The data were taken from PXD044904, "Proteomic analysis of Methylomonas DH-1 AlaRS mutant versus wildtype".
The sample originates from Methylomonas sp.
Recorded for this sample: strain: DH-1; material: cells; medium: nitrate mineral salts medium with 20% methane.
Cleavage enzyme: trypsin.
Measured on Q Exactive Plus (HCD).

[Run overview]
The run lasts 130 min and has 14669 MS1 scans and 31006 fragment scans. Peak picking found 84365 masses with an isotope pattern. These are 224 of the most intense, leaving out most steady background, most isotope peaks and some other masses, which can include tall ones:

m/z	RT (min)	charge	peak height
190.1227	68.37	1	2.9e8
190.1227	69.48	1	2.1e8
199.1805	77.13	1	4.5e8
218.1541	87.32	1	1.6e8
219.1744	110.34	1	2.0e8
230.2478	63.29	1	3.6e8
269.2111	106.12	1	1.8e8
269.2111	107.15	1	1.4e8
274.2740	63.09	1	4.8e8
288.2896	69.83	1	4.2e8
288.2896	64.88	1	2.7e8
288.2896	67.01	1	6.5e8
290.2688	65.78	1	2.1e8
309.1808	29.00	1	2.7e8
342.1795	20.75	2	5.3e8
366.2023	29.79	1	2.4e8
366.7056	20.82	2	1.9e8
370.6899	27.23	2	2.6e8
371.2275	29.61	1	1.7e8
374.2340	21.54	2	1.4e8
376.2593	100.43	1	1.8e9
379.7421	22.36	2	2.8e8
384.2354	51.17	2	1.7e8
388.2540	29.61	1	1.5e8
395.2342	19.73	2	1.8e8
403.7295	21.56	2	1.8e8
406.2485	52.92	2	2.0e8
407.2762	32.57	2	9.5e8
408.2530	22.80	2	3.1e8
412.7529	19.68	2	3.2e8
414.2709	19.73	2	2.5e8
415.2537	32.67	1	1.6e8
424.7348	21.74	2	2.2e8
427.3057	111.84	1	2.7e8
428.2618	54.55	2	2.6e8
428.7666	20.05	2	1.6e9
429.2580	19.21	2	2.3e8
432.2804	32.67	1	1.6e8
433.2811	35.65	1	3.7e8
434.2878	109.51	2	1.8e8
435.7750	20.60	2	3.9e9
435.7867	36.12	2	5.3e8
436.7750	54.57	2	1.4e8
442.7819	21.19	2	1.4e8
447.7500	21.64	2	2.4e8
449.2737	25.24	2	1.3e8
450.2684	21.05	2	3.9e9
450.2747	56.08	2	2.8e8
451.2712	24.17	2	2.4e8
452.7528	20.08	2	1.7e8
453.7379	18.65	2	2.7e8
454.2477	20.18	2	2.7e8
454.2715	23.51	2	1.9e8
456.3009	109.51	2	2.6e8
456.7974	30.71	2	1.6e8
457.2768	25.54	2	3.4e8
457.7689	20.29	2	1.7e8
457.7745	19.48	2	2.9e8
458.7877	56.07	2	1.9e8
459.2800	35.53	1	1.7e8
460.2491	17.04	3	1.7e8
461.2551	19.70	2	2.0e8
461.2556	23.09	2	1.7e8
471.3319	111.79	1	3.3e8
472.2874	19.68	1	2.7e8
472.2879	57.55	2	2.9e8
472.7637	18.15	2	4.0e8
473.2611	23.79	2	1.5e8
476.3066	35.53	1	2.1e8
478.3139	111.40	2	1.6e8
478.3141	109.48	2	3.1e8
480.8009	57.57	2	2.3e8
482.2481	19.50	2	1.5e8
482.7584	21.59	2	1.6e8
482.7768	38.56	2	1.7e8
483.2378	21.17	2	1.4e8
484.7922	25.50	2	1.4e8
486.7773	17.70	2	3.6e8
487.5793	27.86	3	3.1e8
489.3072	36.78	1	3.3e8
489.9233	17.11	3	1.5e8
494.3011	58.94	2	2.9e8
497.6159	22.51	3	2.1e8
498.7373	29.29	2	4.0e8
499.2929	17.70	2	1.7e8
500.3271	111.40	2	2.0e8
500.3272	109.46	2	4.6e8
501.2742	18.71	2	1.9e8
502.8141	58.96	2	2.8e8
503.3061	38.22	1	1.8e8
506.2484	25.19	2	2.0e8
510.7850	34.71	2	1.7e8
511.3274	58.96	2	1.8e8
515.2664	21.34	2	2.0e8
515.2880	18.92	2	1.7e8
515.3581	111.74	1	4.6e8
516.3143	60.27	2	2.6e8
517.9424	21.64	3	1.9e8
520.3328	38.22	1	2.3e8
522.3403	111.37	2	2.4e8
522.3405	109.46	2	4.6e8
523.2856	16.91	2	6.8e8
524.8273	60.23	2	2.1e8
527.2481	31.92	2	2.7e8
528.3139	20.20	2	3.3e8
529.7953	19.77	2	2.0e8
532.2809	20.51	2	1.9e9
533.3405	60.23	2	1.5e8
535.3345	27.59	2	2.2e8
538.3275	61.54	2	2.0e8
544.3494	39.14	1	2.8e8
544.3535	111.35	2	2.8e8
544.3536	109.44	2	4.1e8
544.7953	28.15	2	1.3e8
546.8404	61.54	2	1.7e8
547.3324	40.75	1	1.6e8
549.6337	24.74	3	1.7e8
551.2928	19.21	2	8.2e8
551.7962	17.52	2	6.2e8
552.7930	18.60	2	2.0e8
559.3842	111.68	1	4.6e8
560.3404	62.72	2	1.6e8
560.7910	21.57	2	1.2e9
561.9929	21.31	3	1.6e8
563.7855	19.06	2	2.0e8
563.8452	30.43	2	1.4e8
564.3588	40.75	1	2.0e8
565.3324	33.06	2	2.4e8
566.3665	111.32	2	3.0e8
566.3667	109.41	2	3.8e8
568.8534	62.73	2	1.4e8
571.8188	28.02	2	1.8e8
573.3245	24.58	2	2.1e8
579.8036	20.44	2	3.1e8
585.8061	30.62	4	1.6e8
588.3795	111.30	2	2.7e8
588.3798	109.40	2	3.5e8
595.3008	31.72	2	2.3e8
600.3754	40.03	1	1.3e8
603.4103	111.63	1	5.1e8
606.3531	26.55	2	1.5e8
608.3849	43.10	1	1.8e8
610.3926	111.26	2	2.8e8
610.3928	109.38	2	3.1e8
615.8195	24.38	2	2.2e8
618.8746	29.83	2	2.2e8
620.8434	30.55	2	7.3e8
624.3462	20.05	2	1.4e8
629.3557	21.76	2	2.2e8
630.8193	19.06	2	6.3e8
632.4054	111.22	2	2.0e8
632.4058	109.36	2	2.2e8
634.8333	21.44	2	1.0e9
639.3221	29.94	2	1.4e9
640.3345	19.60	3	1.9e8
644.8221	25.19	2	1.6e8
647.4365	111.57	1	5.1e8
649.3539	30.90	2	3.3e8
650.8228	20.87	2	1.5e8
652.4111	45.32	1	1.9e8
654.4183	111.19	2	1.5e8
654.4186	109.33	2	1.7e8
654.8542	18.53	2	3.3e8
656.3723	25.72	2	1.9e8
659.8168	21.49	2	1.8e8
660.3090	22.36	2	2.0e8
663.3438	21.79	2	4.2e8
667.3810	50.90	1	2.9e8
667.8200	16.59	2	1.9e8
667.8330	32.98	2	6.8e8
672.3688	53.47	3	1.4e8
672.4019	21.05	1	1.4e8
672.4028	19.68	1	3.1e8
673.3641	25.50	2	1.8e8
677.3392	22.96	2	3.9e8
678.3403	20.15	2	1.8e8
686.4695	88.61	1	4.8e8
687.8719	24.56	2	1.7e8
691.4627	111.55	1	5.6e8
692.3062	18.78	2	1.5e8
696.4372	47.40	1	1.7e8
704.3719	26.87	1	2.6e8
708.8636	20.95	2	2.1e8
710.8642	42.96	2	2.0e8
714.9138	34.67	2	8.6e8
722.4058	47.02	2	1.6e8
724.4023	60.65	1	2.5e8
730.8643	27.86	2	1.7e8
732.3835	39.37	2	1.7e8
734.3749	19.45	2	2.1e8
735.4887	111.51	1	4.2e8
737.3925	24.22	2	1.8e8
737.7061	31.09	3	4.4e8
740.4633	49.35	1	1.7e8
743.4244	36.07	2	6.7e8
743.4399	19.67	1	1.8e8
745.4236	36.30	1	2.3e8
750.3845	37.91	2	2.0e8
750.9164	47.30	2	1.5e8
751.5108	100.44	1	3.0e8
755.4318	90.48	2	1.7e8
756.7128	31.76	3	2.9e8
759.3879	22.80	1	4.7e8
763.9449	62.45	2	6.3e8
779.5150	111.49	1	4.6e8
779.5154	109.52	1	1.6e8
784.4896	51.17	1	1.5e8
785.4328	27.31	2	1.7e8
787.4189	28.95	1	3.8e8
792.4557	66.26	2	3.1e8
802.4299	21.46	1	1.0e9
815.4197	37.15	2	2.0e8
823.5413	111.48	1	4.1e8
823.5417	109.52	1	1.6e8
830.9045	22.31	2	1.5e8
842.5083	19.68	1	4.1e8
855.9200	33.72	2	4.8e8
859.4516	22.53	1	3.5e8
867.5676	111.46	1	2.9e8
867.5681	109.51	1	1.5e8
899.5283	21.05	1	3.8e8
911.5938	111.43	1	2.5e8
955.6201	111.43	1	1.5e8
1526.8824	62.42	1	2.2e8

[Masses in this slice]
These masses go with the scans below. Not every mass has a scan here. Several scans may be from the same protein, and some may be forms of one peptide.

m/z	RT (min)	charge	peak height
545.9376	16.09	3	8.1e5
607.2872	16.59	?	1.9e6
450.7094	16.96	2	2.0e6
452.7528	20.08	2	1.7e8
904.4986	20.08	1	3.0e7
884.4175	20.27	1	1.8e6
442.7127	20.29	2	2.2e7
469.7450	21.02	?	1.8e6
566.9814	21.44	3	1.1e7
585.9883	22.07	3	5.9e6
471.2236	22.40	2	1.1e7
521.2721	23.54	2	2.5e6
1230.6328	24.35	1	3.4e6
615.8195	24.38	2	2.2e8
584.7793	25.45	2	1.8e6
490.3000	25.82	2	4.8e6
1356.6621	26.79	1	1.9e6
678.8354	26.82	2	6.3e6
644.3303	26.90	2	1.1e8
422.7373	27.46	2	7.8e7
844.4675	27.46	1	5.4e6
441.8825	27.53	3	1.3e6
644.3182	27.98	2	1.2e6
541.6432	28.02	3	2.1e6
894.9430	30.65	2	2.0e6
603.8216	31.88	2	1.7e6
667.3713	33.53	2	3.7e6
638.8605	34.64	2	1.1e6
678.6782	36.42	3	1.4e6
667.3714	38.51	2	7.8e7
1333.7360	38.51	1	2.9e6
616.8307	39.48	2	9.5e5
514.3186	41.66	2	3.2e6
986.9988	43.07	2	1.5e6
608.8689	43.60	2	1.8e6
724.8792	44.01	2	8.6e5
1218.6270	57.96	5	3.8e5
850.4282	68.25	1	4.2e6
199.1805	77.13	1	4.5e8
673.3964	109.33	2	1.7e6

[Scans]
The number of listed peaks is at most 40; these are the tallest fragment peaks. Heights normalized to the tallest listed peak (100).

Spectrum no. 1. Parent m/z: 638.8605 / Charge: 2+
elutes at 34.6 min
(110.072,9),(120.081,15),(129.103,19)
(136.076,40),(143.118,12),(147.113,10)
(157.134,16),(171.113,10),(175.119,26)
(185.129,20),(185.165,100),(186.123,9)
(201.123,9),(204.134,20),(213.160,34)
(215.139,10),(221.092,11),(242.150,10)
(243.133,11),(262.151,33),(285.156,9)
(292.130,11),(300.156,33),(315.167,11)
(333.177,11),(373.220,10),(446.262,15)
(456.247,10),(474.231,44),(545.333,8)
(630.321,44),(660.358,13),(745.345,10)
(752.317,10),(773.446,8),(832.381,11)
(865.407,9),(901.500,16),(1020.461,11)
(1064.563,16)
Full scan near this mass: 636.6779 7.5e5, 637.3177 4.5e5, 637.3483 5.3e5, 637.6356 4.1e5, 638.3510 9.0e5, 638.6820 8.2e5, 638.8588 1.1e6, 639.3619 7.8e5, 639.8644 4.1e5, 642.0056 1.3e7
Proposed peptides:
- IVYGALDVIEGK (confidence 99%)
Annotated peaks: 147.113 is y1, 204.134 is y2, 333.177 is y3, 446.262 is y4, 545.333 is y5, 660.358 is y6, 773.446 is y7, 901.500 is y9, 1064.563 is y10, 213.160 is b2, 129.103 is y1-H2O, 186.123 is y2-H2O, 315.167 is y3-H2O, 185.165 is a2, 157.134 is internal AL-CO, 185.129 is internal AL, 215.139 is internal IE-CO, 221.092 is internal YG, 242.150 is internal GAL, 243.133 is internal IE, 292.130 is internal YGA, 300.156 is internal ALD, 136.076 is imm. Y

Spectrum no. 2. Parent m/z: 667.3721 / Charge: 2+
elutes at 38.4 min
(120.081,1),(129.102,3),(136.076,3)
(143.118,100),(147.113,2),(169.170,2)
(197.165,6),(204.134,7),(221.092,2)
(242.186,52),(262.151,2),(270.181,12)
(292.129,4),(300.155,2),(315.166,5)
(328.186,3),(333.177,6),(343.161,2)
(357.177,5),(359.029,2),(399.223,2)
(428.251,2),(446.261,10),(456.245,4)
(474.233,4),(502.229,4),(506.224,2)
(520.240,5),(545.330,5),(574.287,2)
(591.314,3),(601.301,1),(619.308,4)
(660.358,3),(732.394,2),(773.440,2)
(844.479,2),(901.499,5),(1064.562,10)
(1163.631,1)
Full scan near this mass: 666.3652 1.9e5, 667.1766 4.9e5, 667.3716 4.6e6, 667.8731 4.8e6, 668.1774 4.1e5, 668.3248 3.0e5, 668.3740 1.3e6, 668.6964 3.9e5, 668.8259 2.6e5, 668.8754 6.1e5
Relative to scan 1, the neutral mass is about 57.02 Da heavier. The peaks in common include that scan's y2, y3, y4, y5, y6, y7, y9 and y10. Moved by the same mass: that scan's b2 to 270.181.
Proposed peptides:
- [+57.0215]-IVYGALDVIEGK (confidence 90%)
Annotated peaks: 147.113 is y1, 204.134 is y2, 333.177 is y3, 446.261 is y4, 545.330 is y5, 660.358 is y6, 773.440 is y7, 844.479 is y8, 901.499 is y9, 1064.562 is y10, 1163.631 is y11, 270.181 is b2, 129.102 is y1-H2O, 315.166 is y3-H2O, 428.251 is y4-H2O, 143.118 is a1, 242.186 is a2, 221.092 is internal YG, 292.129 is internal YGA, 300.155 is internal ALD, 328.186 is internal LDV, 357.177 is internal GALD, 399.223 is internal ALDV, 136.076 is imm. Y

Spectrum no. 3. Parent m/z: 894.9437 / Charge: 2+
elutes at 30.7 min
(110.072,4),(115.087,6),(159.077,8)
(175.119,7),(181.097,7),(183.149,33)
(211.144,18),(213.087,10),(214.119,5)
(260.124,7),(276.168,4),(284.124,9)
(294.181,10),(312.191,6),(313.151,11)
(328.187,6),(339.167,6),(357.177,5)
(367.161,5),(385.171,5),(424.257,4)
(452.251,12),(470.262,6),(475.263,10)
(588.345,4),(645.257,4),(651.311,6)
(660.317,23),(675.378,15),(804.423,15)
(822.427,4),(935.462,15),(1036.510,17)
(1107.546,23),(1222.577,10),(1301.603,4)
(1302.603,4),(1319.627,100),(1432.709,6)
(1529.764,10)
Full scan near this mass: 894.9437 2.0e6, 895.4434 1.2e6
Proposed peptides:
- TGTPLPDATMESIAQTR (confidence 99%)
Annotated peaks: 175.119 is y1, 276.168 is y2, 475.263 is y4, 588.345 is y5, 675.378 is y6, 804.423 is y7, 935.462 is y8, 1036.510 is y9, 1107.546 is y10, 1222.577 is y11, 1319.627 is y12, 660.317 is y12++, 1432.709 is y13, 1529.764 is y14, 159.077 is b2, 260.124 is b3, 357.177 is b4, 470.262 is b5, 1302.603 is y12-NH3, 651.311 is y12-H2O++, 339.167 is b4-H2O, 452.251 is b5-H2O, 183.149 is internal PL-CO, 211.144 is internal PL, 213.087 is internal PD, 284.124 is internal PDA, 294.181 is internal TPL-H2O, 312.191 is internal TPL, 385.171 is internal PDAT, 645.257 is internal PDATME

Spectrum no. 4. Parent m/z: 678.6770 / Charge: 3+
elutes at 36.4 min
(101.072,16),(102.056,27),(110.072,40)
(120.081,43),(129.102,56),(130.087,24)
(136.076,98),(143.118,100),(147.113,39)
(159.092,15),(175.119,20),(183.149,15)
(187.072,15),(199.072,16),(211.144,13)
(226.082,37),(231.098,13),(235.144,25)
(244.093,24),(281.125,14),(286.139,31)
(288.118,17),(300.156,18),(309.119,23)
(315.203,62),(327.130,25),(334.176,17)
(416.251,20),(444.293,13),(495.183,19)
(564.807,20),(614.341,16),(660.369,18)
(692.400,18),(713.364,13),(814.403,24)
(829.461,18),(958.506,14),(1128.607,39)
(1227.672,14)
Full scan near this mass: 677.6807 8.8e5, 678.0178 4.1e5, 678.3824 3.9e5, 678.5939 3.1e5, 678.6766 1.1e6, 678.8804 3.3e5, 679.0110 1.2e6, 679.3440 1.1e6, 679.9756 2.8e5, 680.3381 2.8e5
Proposed peptides:
- ENTEGLYVGLEHYLTPAK (confidence 99%)
Annotated peaks: 147.113 is y1, 315.203 is y3, 416.251 is y4, 692.400 is y6, 829.461 is y7, 958.506 is y8, 1128.607 is y10, 564.807 is y10++, 1227.672 is y11, 614.341 is y11++, 244.093 is b2, 129.102 is y1-H2O, 130.087 is y1-NH3, 226.082 is b2-H2O, 327.130 is b3-H2O, 102.056 is a1, 187.072 is internal EG, 231.098 is internal TE, 288.118 is internal TEG, 300.156 is internal EGL, 334.176 is internal GLY, 110.072 is imm. H, 136.076 is imm. Y

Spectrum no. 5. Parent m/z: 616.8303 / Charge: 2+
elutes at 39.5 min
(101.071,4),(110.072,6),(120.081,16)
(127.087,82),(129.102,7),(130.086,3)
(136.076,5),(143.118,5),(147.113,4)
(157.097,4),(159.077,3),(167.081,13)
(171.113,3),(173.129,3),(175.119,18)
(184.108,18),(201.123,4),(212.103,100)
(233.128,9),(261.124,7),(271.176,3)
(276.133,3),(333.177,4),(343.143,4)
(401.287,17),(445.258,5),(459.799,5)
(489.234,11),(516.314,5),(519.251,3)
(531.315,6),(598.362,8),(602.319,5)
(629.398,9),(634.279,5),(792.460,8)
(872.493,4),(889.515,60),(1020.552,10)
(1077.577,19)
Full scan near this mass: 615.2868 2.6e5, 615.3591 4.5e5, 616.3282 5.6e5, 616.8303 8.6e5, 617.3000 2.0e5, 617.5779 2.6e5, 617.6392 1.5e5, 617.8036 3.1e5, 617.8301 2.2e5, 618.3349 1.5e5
Proposed peptides:
- LAGELLDASEGR selected as M+2 (confidence 40%)
- KM[+15.9949]VVRNEQGR (confidence 10%)
Annotated peaks for the leading candidate: 175.119 is y1, 519.251 is y5, 634.279 is y6

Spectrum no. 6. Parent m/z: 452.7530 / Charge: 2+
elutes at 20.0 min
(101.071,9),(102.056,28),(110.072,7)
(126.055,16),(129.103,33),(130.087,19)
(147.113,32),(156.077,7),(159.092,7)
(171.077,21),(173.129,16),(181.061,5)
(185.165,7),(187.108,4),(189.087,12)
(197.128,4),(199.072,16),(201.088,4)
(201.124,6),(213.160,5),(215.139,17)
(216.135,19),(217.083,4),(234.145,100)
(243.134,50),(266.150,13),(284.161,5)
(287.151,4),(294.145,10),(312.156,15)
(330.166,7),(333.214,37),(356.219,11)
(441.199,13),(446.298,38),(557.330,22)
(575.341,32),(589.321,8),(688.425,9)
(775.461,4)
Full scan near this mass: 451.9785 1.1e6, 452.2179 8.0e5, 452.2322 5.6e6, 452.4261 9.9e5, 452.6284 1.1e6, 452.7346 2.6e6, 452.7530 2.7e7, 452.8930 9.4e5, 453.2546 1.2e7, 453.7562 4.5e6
Proposed peptides:
- ESLELVSK (confidence 99%)
Annotated peaks: 147.113 is y1, 234.145 is y2, 333.214 is y3, 446.298 is y4, 575.341 is y5, 688.425 is y6, 775.461 is y7, 217.083 is b2, 330.166 is b3, 129.103 is y1-H2O, 130.087 is y1-NH3, 216.135 is y2-H2O, 215.139 is y4-NH3++, 557.330 is y5-H2O, 199.072 is b2-H2O, 312.156 is b3-H2O, 441.199 is b4-H2O, 102.056 is a1, 189.087 is a2, 173.129 is internal SL-CO, 185.165 is internal LV-CO, 187.108 is internal VS, 201.124 is internal SL, 213.160 is internal LV, 243.134 is internal LE, 356.219 is internal LEL

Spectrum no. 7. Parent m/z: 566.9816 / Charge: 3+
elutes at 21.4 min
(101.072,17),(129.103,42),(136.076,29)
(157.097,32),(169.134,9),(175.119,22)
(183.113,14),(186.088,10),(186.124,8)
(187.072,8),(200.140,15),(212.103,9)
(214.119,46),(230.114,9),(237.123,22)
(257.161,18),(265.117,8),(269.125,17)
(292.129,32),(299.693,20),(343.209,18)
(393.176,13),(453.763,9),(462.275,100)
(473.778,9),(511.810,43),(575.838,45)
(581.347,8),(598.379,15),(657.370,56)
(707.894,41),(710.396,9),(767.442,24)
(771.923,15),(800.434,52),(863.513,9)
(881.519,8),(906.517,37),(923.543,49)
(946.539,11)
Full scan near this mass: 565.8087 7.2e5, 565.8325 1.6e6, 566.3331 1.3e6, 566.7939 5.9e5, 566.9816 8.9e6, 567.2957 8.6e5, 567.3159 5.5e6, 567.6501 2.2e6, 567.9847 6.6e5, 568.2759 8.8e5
Proposed peptides:
- VGGATYQVPVEVRPAR (confidence 99%)
Annotated peaks: 175.119 is y1, 343.209 is y3, 598.379 is y5, 299.693 is y5++, 923.543 is y8, 462.275 is y8++, 511.810 is y9++, 575.838 is y10++, 657.370 is y11++, 707.894 is y12++, 771.923 is y14++, 800.434 is y15++, 157.097 is b2, 214.119 is b3, 581.347 is y5-NH3, 710.396 is y6-NH3, 906.517 is y8-NH3, 453.763 is y8-NH3++, 129.103 is a2, 186.124 is a3, 186.088 is internal GGA, 212.103 is internal GAT-H2O, 230.114 is internal GAT, 237.123 is internal TY-CO, 265.117 is internal TY, 292.129 is internal YQ, 393.176 is internal TYQ, 101.072 is imm. Q, 136.076 is imm. Y

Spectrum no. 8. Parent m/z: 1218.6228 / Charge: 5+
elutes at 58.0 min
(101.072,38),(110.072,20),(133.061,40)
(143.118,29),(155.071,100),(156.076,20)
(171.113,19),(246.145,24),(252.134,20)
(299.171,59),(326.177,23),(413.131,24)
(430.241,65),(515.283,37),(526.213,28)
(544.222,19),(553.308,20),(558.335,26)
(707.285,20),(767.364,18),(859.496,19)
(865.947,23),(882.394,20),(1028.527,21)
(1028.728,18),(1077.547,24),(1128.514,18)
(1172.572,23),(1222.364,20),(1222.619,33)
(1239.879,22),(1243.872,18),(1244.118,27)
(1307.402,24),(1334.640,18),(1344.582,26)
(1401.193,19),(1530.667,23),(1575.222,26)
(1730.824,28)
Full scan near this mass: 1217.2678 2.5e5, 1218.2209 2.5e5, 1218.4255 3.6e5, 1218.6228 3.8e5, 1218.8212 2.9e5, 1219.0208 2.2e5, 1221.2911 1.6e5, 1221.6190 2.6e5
Proposed peptides: no peptide assigned

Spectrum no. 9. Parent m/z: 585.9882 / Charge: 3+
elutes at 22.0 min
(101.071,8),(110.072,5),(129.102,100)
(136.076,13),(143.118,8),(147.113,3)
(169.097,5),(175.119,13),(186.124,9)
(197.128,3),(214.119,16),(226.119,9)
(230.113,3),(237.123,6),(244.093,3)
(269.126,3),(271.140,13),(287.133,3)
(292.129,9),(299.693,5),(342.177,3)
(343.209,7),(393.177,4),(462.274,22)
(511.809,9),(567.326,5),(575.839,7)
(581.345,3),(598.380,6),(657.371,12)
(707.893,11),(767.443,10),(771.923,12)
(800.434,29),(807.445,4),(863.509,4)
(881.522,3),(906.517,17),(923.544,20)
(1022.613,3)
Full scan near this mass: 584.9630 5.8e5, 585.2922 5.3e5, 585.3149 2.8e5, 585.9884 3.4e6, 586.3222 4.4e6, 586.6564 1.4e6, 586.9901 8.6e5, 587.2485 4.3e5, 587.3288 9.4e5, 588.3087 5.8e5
Relative to scan 7, the neutral mass is about 57.02 Da heavier. Recurring here: scan 7's y8, y8++, y9++, y10++, y11++, y12++, y14++ and y15++. Shifted by that mass: that scan's b2 to 214.119, b3 to 271.140.
Proposed peptides:
- [+57.0215]-VGGATYQVPVEVRPAR (confidence 85%)
Annotated peaks: 175.119 is y1, 343.209 is y3, 598.380 is y5, 299.693 is y5++, 923.544 is y8, 462.274 is y8++, 1022.613 is y9, 511.809 is y9++, 575.839 is y10++, 657.371 is y11++, 707.893 is y12++, 771.923 is y14++, 800.434 is y15++, 214.119 is b2, 271.140 is b3, 342.177 is b4, 906.517 is y8-NH3, 567.326 is y10-NH3++, 129.102 is a1, 186.124 is a2, 169.097 is internal PA, 197.128 is internal VP, 230.113 is internal GAT, 287.133 is internal GGAT, 292.129 is internal YQ, 393.177 is internal TYQ, 581.345 is internal PVEVR, 101.071 is imm. Q, 136.076 is imm. Y

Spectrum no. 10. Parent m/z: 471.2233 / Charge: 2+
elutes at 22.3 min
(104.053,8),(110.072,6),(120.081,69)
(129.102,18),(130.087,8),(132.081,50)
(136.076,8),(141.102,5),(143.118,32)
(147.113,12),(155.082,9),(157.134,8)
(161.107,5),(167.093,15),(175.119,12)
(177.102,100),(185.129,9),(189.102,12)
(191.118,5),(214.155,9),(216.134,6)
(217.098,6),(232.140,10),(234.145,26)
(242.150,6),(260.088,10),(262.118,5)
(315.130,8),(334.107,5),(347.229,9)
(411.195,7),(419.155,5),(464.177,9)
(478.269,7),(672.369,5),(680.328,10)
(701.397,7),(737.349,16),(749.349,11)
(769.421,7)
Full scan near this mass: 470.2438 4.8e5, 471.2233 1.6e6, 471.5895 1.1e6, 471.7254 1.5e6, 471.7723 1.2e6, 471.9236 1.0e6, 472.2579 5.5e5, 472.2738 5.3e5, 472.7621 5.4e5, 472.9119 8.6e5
Proposed peptides:
- [+57.0215]-FGSDMLSK (confidence 90%)
Annotated peaks: 147.113 is y1, 234.145 is y2, 347.229 is y3, 478.269 is y4, 680.328 is y6, 737.349 is y7, 262.118 is b2, 464.177 is b4, 129.102 is y1-H2O, 130.087 is y1-NH3, 216.134 is y2-H2O, 177.102 is a1, 260.088 is internal GSD, 334.107 is internal SDM, 104.053 is imm. M, 120.081 is imm. F

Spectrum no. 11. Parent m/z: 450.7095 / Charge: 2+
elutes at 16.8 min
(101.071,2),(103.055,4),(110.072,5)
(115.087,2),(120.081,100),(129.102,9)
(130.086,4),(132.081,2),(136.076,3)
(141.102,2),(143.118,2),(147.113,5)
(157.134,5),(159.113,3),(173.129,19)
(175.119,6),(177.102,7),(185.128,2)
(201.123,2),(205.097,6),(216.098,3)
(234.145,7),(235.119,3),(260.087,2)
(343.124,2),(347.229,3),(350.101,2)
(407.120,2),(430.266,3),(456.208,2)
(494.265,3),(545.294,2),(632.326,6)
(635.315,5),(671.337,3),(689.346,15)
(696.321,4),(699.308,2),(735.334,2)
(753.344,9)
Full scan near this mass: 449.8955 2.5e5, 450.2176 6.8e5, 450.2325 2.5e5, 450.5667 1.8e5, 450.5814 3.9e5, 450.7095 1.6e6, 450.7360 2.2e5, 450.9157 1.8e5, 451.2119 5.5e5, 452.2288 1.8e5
Compared with scan 10, this peptide measures about 41.03 Da lighter. Shared peaks include scan 10's y1, y2 and y3. Moved by the same mass: that scan's y7 to 696.321 (y6 here).
Proposed peptides:
- FGSDM[+15.9949]LSK (confidence 99%)
Annotated peaks: 147.113 is y1, 234.145 is y2, 347.229 is y3, 494.265 is y4, 696.321 is y6, 753.344 is y7, 205.097 is b2, 129.102 is y1-H2O, 130.086 is y1-NH3, 430.266 is y4-CH4SO, 545.294 is y5-CH4SO, 632.326 is y6-CH4SO, 689.346 is y7-CH4SO, 735.334 is y7-H2O, 177.102 is a2, 173.129 is internal LS-CO, 201.123 is internal LS, 260.087 is internal GSD, 350.101 is internal SDM[+15.9949], 120.081 is imm. F

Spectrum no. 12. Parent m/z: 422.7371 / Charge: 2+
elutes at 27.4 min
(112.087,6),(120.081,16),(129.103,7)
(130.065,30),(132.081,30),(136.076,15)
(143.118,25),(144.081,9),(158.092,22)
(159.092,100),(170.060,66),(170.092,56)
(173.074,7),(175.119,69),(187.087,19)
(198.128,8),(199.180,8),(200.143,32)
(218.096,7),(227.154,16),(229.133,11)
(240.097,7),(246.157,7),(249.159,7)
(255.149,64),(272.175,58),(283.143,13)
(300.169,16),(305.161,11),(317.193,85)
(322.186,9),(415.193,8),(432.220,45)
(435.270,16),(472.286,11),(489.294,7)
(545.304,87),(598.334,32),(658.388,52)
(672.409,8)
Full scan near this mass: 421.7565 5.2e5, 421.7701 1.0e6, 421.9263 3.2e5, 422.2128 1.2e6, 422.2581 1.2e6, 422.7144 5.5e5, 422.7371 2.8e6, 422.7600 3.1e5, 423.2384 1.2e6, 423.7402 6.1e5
Proposed peptides:
- WLIDAAR (confidence 99%)
Annotated peaks: 175.119 is y1, 246.157 is y2, 317.193 is y3, 432.220 is y4, 545.304 is y5, 658.388 is y6, 300.169 is b2, 158.092 is y1-NH3, 229.133 is y2-NH3, 415.193 is y4-NH3, 272.175 is a2, 112.087 is imm. R-NH3, 159.092 is imm. W

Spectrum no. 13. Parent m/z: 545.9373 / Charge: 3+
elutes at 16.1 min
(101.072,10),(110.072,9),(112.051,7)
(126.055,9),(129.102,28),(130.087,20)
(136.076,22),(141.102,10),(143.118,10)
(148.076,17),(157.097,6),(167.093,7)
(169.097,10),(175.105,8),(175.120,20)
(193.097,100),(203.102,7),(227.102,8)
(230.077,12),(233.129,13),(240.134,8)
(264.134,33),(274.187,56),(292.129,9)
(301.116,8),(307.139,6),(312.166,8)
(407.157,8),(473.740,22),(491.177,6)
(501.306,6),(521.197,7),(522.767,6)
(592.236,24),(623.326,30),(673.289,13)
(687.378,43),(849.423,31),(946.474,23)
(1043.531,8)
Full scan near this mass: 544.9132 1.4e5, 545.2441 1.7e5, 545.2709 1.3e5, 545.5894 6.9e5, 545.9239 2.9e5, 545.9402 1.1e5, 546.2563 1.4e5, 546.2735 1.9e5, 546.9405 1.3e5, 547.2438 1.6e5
Proposed peptides:
- TTPYDDQKPGTSGLR (confidence 60%)
Annotated peaks: 175.120 is y1, 687.378 is y7, 203.102 is b2, 175.105 is a2, 101.072 is imm. Q, 136.076 is imm. Y

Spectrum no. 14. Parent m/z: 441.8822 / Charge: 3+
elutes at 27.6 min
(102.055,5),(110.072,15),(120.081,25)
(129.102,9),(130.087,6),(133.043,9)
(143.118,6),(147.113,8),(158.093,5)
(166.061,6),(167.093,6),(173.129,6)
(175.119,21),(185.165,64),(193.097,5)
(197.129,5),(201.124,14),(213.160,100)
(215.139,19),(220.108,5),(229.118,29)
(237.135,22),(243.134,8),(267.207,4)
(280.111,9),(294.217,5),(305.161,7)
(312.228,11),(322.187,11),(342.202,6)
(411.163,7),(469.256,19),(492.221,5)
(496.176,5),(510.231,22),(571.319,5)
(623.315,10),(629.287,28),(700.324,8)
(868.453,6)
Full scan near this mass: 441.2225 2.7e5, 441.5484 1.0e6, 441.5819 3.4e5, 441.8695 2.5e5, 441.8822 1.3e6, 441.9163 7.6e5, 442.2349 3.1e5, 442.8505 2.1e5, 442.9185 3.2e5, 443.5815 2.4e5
Proposed peptides: no confident match

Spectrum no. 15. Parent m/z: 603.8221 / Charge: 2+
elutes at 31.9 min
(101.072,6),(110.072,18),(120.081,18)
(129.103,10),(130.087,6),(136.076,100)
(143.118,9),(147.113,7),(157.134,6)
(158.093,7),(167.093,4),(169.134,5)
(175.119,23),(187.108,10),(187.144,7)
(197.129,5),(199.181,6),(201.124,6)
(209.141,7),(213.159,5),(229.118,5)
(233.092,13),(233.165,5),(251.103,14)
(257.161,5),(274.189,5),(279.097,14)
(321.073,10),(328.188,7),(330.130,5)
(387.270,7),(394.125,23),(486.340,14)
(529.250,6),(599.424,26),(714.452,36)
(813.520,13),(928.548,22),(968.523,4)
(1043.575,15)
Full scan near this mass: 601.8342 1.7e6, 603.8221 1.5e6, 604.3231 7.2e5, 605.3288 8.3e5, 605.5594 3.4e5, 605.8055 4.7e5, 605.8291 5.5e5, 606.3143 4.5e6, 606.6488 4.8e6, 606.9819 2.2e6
Proposed peptides:
- YDDVDIVIVR (confidence 99%)
Annotated peaks: 175.119 is y1, 274.189 is y2, 387.270 is y3, 486.340 is y4, 599.424 is y5, 714.452 is y6, 813.520 is y7, 928.548 is y8, 1043.575 is y9, 279.097 is b2, 394.125 is b3, 158.093 is y1-NH3, 257.161 is y2-NH3, 251.103 is a2, 201.124 is internal DI-CO, 213.159 is internal IV, 229.118 is internal DI, 328.188 is internal VDI, 330.130 is internal DDV, 136.076 is imm. Y

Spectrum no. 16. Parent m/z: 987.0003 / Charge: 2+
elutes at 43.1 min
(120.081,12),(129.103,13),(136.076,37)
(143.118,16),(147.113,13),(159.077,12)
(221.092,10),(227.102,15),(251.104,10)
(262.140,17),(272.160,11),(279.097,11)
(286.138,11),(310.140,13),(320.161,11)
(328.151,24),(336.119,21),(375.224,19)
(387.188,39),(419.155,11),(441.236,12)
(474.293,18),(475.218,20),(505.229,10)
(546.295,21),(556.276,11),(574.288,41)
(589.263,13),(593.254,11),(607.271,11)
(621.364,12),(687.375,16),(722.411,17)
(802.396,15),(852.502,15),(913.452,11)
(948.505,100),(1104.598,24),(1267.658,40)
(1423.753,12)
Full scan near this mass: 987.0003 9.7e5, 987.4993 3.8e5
Proposed peptides:
- TGIDYGVYGVPETFVIDK (confidence 99%)
Annotated peaks: 147.113 is y1, 262.140 is y2, 375.224 is y3, 474.293 is y4, 621.364 is y5, 722.411 is y6, 948.505 is y8, 1104.598 is y10, 1267.658 is y11, 1423.753 is y13, 159.077 is b2, 272.160 is b3, 387.188 is b4, 607.271 is b6, 129.103 is y1-H2O, 589.263 is b6-H2O, 221.092 is internal YG, 227.102 is internal PE, 251.104 is internal DY-CO, 279.097 is internal DY, 286.138 is internal GID, 310.140 is internal PET-H2O, 320.161 is internal YGV, 328.151 is internal PET, 336.119 is internal DYG, 475.218 is internal PETF, 574.288 is internal PETFV, 687.375 is internal PETFVI, 120.081 is imm. F, 136.076 is imm. Y

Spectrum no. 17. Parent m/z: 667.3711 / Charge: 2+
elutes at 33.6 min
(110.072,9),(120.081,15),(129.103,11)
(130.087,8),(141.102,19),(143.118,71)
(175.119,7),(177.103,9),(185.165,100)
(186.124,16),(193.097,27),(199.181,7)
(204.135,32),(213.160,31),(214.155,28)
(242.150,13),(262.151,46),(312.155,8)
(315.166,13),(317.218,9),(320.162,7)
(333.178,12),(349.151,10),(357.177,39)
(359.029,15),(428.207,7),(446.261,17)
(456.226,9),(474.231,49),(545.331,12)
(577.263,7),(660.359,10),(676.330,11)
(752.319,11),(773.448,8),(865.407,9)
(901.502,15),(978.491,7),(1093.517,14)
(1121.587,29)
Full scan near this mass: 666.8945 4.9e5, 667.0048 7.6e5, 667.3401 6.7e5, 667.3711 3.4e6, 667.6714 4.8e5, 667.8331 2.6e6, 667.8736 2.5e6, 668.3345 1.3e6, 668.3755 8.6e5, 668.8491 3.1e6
Proposed peptides: no confident match

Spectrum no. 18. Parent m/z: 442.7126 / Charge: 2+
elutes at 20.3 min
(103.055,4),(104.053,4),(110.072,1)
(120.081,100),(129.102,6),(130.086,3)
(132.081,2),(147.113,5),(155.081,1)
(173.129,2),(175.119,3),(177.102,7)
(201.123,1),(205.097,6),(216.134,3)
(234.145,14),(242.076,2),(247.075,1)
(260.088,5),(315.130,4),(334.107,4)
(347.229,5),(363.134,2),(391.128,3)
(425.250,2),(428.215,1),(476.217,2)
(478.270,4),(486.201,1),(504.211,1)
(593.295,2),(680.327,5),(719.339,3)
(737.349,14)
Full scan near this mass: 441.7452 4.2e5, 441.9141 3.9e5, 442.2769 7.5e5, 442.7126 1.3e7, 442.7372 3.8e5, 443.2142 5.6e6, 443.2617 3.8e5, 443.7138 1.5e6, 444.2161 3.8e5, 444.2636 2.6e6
Compared with scan 10, the neutral mass is about 57.02 Da lighter. Shared peaks include that scan's y1, y2, y3, y4, y6 and y7. Shifted by that mass: that scan's b2 to 205.097.
Proposed peptides:
- FGSDMLSK (confidence 99%)
Annotated peaks: 147.113 is y1, 234.145 is y2, 347.229 is y3, 478.270 is y4, 593.295 is y5, 680.327 is y6, 737.349 is y7, 205.097 is b2, 129.102 is y1-H2O, 130.086 is y1-NH3, 216.134 is y2-H2O, 719.339 is y7-H2O, 177.102 is a2, 173.129 is internal LS-CO, 201.123 is internal LS, 242.076 is internal GSD-H2O, 247.075 is internal DM, 260.088 is internal GSD, 334.107 is internal SDM, 391.128 is internal GSDM, 104.053 is imm. M, 120.081 is imm. F

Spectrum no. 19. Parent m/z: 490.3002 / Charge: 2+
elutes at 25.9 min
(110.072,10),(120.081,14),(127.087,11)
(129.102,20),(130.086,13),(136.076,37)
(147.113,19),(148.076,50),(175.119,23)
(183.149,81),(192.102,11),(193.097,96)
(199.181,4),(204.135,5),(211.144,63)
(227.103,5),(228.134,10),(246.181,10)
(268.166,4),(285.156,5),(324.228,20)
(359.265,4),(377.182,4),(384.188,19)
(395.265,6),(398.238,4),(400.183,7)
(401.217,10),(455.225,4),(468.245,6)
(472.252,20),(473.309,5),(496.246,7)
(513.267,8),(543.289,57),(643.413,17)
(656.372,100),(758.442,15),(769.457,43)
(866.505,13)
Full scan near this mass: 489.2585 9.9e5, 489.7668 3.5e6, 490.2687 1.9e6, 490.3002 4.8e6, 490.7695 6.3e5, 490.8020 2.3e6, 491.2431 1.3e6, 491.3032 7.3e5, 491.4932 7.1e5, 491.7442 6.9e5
Proposed peptides:
- LPILAAPER (confidence 99%)
Annotated peaks: 175.119 is y1, 401.217 is y3, 472.252 is y4, 543.289 is y5, 656.372 is y6, 769.457 is y7, 866.505 is y8, 211.144 is b2, 324.228 is b3, 384.188 is y3-NH3, 455.225 is y4-NH3, 183.149 is a2, 227.103 is internal PE, 395.265 is internal PILA

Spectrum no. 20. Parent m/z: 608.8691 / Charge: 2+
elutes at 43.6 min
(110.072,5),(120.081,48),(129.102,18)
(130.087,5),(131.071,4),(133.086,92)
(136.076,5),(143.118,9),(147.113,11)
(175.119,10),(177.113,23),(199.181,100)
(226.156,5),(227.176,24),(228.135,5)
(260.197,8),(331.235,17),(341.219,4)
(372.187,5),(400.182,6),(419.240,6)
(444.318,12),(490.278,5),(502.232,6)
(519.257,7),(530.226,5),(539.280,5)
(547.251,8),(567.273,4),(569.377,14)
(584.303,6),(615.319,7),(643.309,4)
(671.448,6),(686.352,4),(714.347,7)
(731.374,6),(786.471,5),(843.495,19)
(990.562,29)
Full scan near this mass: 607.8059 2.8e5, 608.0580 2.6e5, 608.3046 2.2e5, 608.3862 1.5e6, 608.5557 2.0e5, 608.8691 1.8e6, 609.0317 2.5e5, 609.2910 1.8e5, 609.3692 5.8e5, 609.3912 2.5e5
Proposed peptides:
- LIFGDNLLALK (confidence 99%)
Annotated peaks: 147.113 is y1, 260.197 is y2, 331.235 is y3, 444.318 is y4, 671.448 is y6, 786.471 is y7, 843.495 is y8, 990.562 is y9, 227.176 is b2, 129.102 is y1-H2O, 130.087 is y1-NH3, 643.309 is b6-NH3, 199.181 is a2, 228.135 is internal NL, 341.219 is internal NLL, 400.182 is internal GDNL, 120.081 is imm. F

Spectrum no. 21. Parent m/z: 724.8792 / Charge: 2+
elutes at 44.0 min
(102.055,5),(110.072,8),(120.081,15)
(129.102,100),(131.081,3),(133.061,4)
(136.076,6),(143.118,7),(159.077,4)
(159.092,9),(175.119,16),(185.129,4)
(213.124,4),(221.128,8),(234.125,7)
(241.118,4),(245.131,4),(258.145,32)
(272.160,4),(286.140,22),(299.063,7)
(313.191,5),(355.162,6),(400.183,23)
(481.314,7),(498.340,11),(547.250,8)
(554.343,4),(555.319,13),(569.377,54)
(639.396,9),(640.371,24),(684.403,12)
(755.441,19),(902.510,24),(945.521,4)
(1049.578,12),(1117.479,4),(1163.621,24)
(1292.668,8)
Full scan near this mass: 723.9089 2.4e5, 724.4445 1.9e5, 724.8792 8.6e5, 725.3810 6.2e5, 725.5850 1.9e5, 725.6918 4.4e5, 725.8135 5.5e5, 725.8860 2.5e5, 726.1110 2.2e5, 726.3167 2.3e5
Proposed peptides:
- [+57.0215]-VENFFADAPLLR (confidence 85%)
Annotated peaks: 175.119 is y1, 498.340 is y4, 569.377 is y5, 684.403 is y6, 755.441 is y7, 902.510 is y8, 1049.578 is y9, 1163.621 is y10, 1292.668 is y11, 286.140 is b2, 400.183 is b3, 547.250 is b4, 481.314 is y4-NH3, 129.102 is a1, 258.145 is a2, 355.162 is internal ADAP, 102.055 is imm. E, 120.081 is imm. F

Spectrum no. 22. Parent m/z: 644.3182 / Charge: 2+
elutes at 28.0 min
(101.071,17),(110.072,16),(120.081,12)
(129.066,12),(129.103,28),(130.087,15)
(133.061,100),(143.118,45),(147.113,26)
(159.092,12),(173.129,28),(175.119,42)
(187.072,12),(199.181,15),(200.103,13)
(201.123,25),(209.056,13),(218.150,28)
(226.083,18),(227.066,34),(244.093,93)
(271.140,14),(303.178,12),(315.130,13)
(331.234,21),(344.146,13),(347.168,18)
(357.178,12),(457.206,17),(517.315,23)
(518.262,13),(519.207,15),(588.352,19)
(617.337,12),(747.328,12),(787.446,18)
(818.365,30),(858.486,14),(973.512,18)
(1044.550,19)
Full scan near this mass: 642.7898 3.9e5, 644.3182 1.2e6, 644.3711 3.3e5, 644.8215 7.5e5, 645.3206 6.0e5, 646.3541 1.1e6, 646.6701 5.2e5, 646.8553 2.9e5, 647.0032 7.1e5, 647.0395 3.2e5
Proposed peptides:
- DQADAAQAWLAK (confidence 99%)
Annotated peaks: 147.113 is y1, 218.150 is y2, 331.234 is y3, 517.315 is y4, 588.352 is y5, 787.446 is y7, 858.486 is y8, 973.512 is y9, 1044.550 is y10, 244.093 is b2, 315.130 is b3, 129.103 is y1-H2O, 130.087 is y1-NH3, 201.123 is y2-NH3, 226.083 is b2-H2O, 227.066 is b2-NH3, 187.072 is internal AD, 200.103 is internal QA, 271.140 is internal AAQ, 101.071 is imm. Q, 159.092 is imm. W

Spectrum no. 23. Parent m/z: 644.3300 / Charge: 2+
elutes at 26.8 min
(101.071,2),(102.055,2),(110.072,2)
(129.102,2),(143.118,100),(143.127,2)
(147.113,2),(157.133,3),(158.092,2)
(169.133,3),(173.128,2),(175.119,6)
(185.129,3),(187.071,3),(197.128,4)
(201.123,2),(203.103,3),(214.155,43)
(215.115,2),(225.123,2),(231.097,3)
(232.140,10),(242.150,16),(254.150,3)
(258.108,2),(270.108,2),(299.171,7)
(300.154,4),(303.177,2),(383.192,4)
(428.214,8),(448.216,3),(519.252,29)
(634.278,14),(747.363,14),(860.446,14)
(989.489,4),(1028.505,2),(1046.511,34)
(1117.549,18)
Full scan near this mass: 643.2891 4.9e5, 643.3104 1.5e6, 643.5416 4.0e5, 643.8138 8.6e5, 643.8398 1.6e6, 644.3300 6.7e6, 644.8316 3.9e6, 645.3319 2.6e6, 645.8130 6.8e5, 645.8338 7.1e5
Proposed peptides:
- [+57.0215]-LAGELLDASEGR (confidence 80%)
Annotated peaks: 175.119 is y1, 232.140 is y2, 448.216 is y4, 519.252 is y5, 634.278 is y6, 747.363 is y7, 860.446 is y8, 989.489 is y9, 1046.511 is y10, 1117.549 is y11, 242.150 is b2, 299.171 is b3, 428.214 is b4, 158.092 is y1-NH3, 215.115 is y2-NH3, 1028.505 is y10-H2O, 143.118 is a1, 214.155 is a2, 187.071 is internal GE, 258.108 is internal AGE, 300.154 is internal GEL, 102.055 is imm. E

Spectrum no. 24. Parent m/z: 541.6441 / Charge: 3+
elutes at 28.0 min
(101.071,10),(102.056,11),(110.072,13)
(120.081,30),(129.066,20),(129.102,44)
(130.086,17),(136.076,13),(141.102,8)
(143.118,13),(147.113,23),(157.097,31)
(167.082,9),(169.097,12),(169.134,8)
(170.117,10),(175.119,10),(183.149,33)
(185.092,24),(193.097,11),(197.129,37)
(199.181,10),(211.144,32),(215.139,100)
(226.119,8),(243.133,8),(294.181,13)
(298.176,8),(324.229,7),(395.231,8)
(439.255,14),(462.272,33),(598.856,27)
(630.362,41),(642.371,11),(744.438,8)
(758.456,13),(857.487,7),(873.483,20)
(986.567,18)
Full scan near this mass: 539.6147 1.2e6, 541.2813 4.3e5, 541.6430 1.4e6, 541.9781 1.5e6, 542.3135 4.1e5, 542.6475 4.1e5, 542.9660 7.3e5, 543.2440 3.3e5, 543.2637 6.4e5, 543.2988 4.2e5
Proposed peptides:
- EIPSPLIDKPAPAFK (confidence 50%)
- EIPSPLLDKPAPAFK (confidence 50%)
Annotated peaks for the leading candidate: 147.113 is y1, 294.181 is y2, 462.272 is y4, 630.362 is y6, 758.456 is y7, 873.483 is y8, 986.567 is y9, 598.856 is y11++, 642.371 is y12++, 243.133 is b2, 129.102 is y1-H2O, 130.086 is y1-NH3, 102.056 is a1, 215.139 is a2, 141.102 is internal PA-CO, 157.097 is internal PS-CO, 167.082 is internal PS-H2O, 169.097 is internal PA, 183.149 is internal IP-CO, 185.092 is internal PS, 211.144 is internal IP, 298.176 is internal IPS, 324.229 is internal PLI, 395.231 is internal IPSP, 439.255 is internal PLID, 120.081 is imm. F

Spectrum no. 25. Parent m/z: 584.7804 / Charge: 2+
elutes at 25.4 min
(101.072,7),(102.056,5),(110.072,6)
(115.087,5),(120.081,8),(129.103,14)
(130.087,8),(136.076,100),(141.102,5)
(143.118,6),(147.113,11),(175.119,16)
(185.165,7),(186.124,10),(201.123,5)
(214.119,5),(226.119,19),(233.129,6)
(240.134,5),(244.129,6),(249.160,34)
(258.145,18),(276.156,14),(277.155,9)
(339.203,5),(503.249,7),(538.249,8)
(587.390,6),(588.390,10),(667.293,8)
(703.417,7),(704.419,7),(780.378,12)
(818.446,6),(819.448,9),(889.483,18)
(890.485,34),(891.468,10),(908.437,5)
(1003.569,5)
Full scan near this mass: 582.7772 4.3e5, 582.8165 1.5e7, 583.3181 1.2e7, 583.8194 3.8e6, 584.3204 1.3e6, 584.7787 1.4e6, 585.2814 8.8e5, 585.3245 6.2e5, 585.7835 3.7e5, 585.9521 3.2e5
Proposed peptides:
- YPQIEFDEK (confidence 99%)
Annotated peaks: 147.113 is y1, 276.156 is y2, 538.249 is y4, 667.293 is y5, 780.378 is y6, 908.437 is y7, 503.249 is y8++, 129.103 is y1-H2O, 130.087 is y1-NH3, 258.145 is y2-H2O, 233.129 is a2, 226.119 is internal PQ, 339.203 is internal PQI, 101.072 is imm. Q, 102.056 is imm. E, 120.081 is imm. F, 136.076 is imm. Y

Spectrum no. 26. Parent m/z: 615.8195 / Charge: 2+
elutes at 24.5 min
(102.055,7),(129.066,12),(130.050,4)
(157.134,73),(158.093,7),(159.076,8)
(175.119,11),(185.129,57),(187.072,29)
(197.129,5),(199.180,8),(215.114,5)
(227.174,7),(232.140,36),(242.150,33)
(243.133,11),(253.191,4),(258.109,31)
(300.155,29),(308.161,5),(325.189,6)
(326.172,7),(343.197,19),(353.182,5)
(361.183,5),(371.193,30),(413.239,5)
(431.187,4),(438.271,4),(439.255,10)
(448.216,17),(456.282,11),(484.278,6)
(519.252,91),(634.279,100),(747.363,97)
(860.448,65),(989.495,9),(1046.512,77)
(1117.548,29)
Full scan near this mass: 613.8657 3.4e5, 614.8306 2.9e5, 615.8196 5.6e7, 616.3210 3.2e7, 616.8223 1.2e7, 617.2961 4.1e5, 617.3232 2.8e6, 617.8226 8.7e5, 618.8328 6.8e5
Proposed peptides:
- LAGELLDASEGR (confidence 99%)
Annotated peaks: 175.119 is y1, 232.140 is y2, 361.183 is y3, 448.216 is y4, 519.252 is y5, 634.279 is y6, 747.363 is y7, 860.448 is y8, 989.495 is y9, 1046.512 is y10, 1117.548 is y11, 185.129 is b2, 242.150 is b3, 371.193 is b4, 484.278 is b5, 158.093 is y1-NH3, 215.114 is y2-NH3, 431.187 is y4-NH3, 353.182 is b4-H2O, 157.134 is a2, 343.197 is a4, 456.282 is a5, 129.066 is internal AG, 159.076 is internal AS, 187.072 is internal GE, 199.180 is internal LL-CO, 227.174 is internal LL, 243.133 is internal EL, 258.109 is internal AGE, 300.155 is internal GEL, 413.239 is internal GELL, 102.055 is imm. E

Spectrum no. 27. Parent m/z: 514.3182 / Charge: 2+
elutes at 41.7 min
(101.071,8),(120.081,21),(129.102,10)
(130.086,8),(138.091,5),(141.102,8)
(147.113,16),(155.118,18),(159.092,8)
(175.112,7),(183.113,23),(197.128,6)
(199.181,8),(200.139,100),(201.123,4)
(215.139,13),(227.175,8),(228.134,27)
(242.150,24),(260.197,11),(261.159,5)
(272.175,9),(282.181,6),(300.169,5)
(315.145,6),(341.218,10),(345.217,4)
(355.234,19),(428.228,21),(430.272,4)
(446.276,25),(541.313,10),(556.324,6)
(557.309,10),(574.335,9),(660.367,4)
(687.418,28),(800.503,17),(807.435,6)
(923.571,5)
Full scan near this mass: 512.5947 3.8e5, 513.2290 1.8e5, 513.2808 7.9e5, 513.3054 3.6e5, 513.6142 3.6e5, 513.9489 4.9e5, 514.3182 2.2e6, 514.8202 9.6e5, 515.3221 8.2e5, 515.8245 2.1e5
Proposed peptides:
- NLILQWLK (confidence 99%)
Annotated peaks: 147.113 is y1, 260.197 is y2, 446.276 is y3, 574.335 is y4, 687.418 is y5, 800.503 is y6, 228.134 is b2, 341.218 is b3, 129.102 is y1-H2O, 130.086 is y1-NH3, 556.324 is y4-H2O, 557.309 is y4-NH3, 200.139 is a2, 199.181 is internal LI-CO, 227.175 is internal LI, 242.150 is internal LQ, 272.175 is internal WL-CO, 300.169 is internal WL, 315.145 is internal QW, 355.234 is internal ILQ, 428.228 is internal LQW, 541.313 is internal ILQW, 101.071 is imm. Q, 159.092 is imm. W

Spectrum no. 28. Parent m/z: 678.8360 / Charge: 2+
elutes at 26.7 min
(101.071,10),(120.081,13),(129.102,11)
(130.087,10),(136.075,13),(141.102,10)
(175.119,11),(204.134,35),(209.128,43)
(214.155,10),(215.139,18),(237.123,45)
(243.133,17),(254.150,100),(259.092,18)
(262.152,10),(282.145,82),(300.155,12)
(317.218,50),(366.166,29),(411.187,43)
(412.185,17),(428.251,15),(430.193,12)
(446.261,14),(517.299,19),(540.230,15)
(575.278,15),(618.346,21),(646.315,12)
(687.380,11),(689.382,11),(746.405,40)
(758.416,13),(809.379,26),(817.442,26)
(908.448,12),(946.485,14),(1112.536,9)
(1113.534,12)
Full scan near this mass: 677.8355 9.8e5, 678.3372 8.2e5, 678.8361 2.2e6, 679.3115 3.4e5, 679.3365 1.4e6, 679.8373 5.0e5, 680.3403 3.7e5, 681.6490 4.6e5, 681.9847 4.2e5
Proposed peptides:
- LEGFVYAPSESR selected as M+2 (confidence 99%)
Annotated peaks: 175.119 is y1, 262.152 is y2, 575.278 is y5, 646.315 is y6, 809.379 is y7, 908.448 is y8, 1112.536 is y10, 243.133 is b2, 300.155 is b3, 282.145 is b3-H2O, 215.139 is a2, 120.081 is imm. F, 136.075 is imm. Y, 1113.534 is y10 13C

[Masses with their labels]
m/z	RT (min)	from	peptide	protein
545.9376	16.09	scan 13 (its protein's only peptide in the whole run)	TTPYDDQKPGTSGLR (uncertain)	phosphoglucomutase (alpha-D-glucose-1,6-bisphosphate-dependent) (A0ABY2CHW4), if the peptide is right (rests on one peptide)
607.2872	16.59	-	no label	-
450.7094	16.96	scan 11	FGSDM[+15.9949]LSK	rpsG
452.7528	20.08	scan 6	ESLELVSK	rpsG
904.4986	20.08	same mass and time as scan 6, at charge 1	ESLELVSK	rpsG
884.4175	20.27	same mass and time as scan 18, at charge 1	FGSDMLSK	rpsG
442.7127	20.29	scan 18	FGSDMLSK	rpsG
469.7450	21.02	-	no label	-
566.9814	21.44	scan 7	VGGATYQVPVEVRPAR	rpsG
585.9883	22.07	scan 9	[+57.0215]-VGGATYQVPVEVRPAR	rpsG
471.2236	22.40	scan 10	[+57.0215]-FGSDMLSK	rpsG
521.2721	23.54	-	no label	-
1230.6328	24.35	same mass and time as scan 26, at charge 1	LAGELLDASEGR	rpsG
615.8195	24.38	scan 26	LAGELLDASEGR	rpsG
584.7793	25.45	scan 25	YPQIEFDEK	Isocitrate dehydrogenase (A0A291IJX9)
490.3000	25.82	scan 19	LPILAAPER	Thiol:disulfide interchange protein (A0A291IJP1)
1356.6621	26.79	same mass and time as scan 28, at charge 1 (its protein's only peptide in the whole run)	LEGFVYAPSESR selected as M+2	site-specific DNA-methyltransferase (adenine-specific) (A0A291IHZ9) (rests on one peptide)
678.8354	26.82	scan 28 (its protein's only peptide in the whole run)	LEGFVYAPSESR selected as M+2	site-specific DNA-methyltransferase (adenine-specific) (A0A291IHZ9) (rests on one peptide)
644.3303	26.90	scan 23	[+57.0215]-LAGELLDASEGR (uncertain)	rpsG, if the peptide is right
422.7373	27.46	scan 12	WLIDAAR	rpsG
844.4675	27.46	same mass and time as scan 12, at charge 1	WLIDAAR	rpsG
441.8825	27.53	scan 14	no label	-
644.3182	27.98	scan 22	DQADAAQAWLAK	Thiol:disulfide interchange protein (A0A291IJP1)
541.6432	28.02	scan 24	EIPSPLIDKPAPAFK (I or L uncertain)	Thiol:disulfide interchange protein (A0A291IJP1)
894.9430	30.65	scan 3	TGTPLPDATMESIAQTR	Isocitrate dehydrogenase (A0A291IJX9)
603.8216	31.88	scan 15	YDDVDIVIVR	Isocitrate dehydrogenase (A0A291IJX9)
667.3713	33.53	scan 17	no label	-
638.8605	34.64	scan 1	IVYGALDVIEGK	rpsG
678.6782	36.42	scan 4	ENTEGLYVGLEHYLTPAK	Isocitrate dehydrogenase (A0A291IJX9)
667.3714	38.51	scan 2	[+57.0215]-IVYGALDVIEGK	rpsG
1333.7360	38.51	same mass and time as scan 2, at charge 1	[+57.0215]-IVYGALDVIEGK	rpsG
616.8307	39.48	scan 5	LAGELLDASEGR selected as M+2 (only a guess)	rpsG, if the peptide is right
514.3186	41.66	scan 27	NLILQWLK	Methyltransferase (A0A177N7D5)
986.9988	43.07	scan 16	TGIDYGVYGVPETFVIDK	Thiol:disulfide interchange protein (A0A291IJP1)
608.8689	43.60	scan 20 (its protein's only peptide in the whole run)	LIFGDNLLALK	site-specific DNA-methyltransferase (adenine-specific) (A0A291IHZ9) (rests on one peptide)
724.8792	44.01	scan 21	[+57.0215]-VENFFADAPLLR	Methyltransferase (A0A177N7D5)
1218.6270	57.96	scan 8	no label	-
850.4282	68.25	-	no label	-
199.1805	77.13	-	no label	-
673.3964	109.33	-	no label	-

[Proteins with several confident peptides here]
- Scans 1, 2, 6, 7, 9, 10, 11, 12, 18 and 26: 6 peptides of Small ribosomal subunit protein uS7 (rpsG, A0A177NRL9, Methylomonas koyamae). These scans cover residues 18-25, 42-53, 57-64, 80-95, 103-109 and 120-131 of its 156 residues. Scans 5 and 23 may belong here too.
- Scans 3, 4, 15 and 25: 4 peptides of Isocitrate dehydrogenase (A1356_22275, A0A291IJX9, Methylomonas koyamae). These scans cover residues 46-62, 107-134 and 194-202 of its 336 residues.
- Scans 16, 19, 22 and 24: 4 peptides of Thiol:disulfide interchange protein (A1356_00720, A0A291IJP1, Methylomonas koyamae). These scans cover residues 27-50, 99-110 and 126-143 of its 176 residues.
- Scans 20 and 28: 2 peptides of site-specific DNA-methyltransferase (adenine-specific) (A1356_20135, A0A291IHZ9, Methylomonas koyamae). These scans cover residues 77-87 and 457-468 of its 618 residues.
- Scans 21 and 27: 2 peptides of Methyltransferase (A1507_16415, A0A177N7D5, Methylomonas koyamae). These scans cover residues 22-33 and 264-271 of its 290 residues.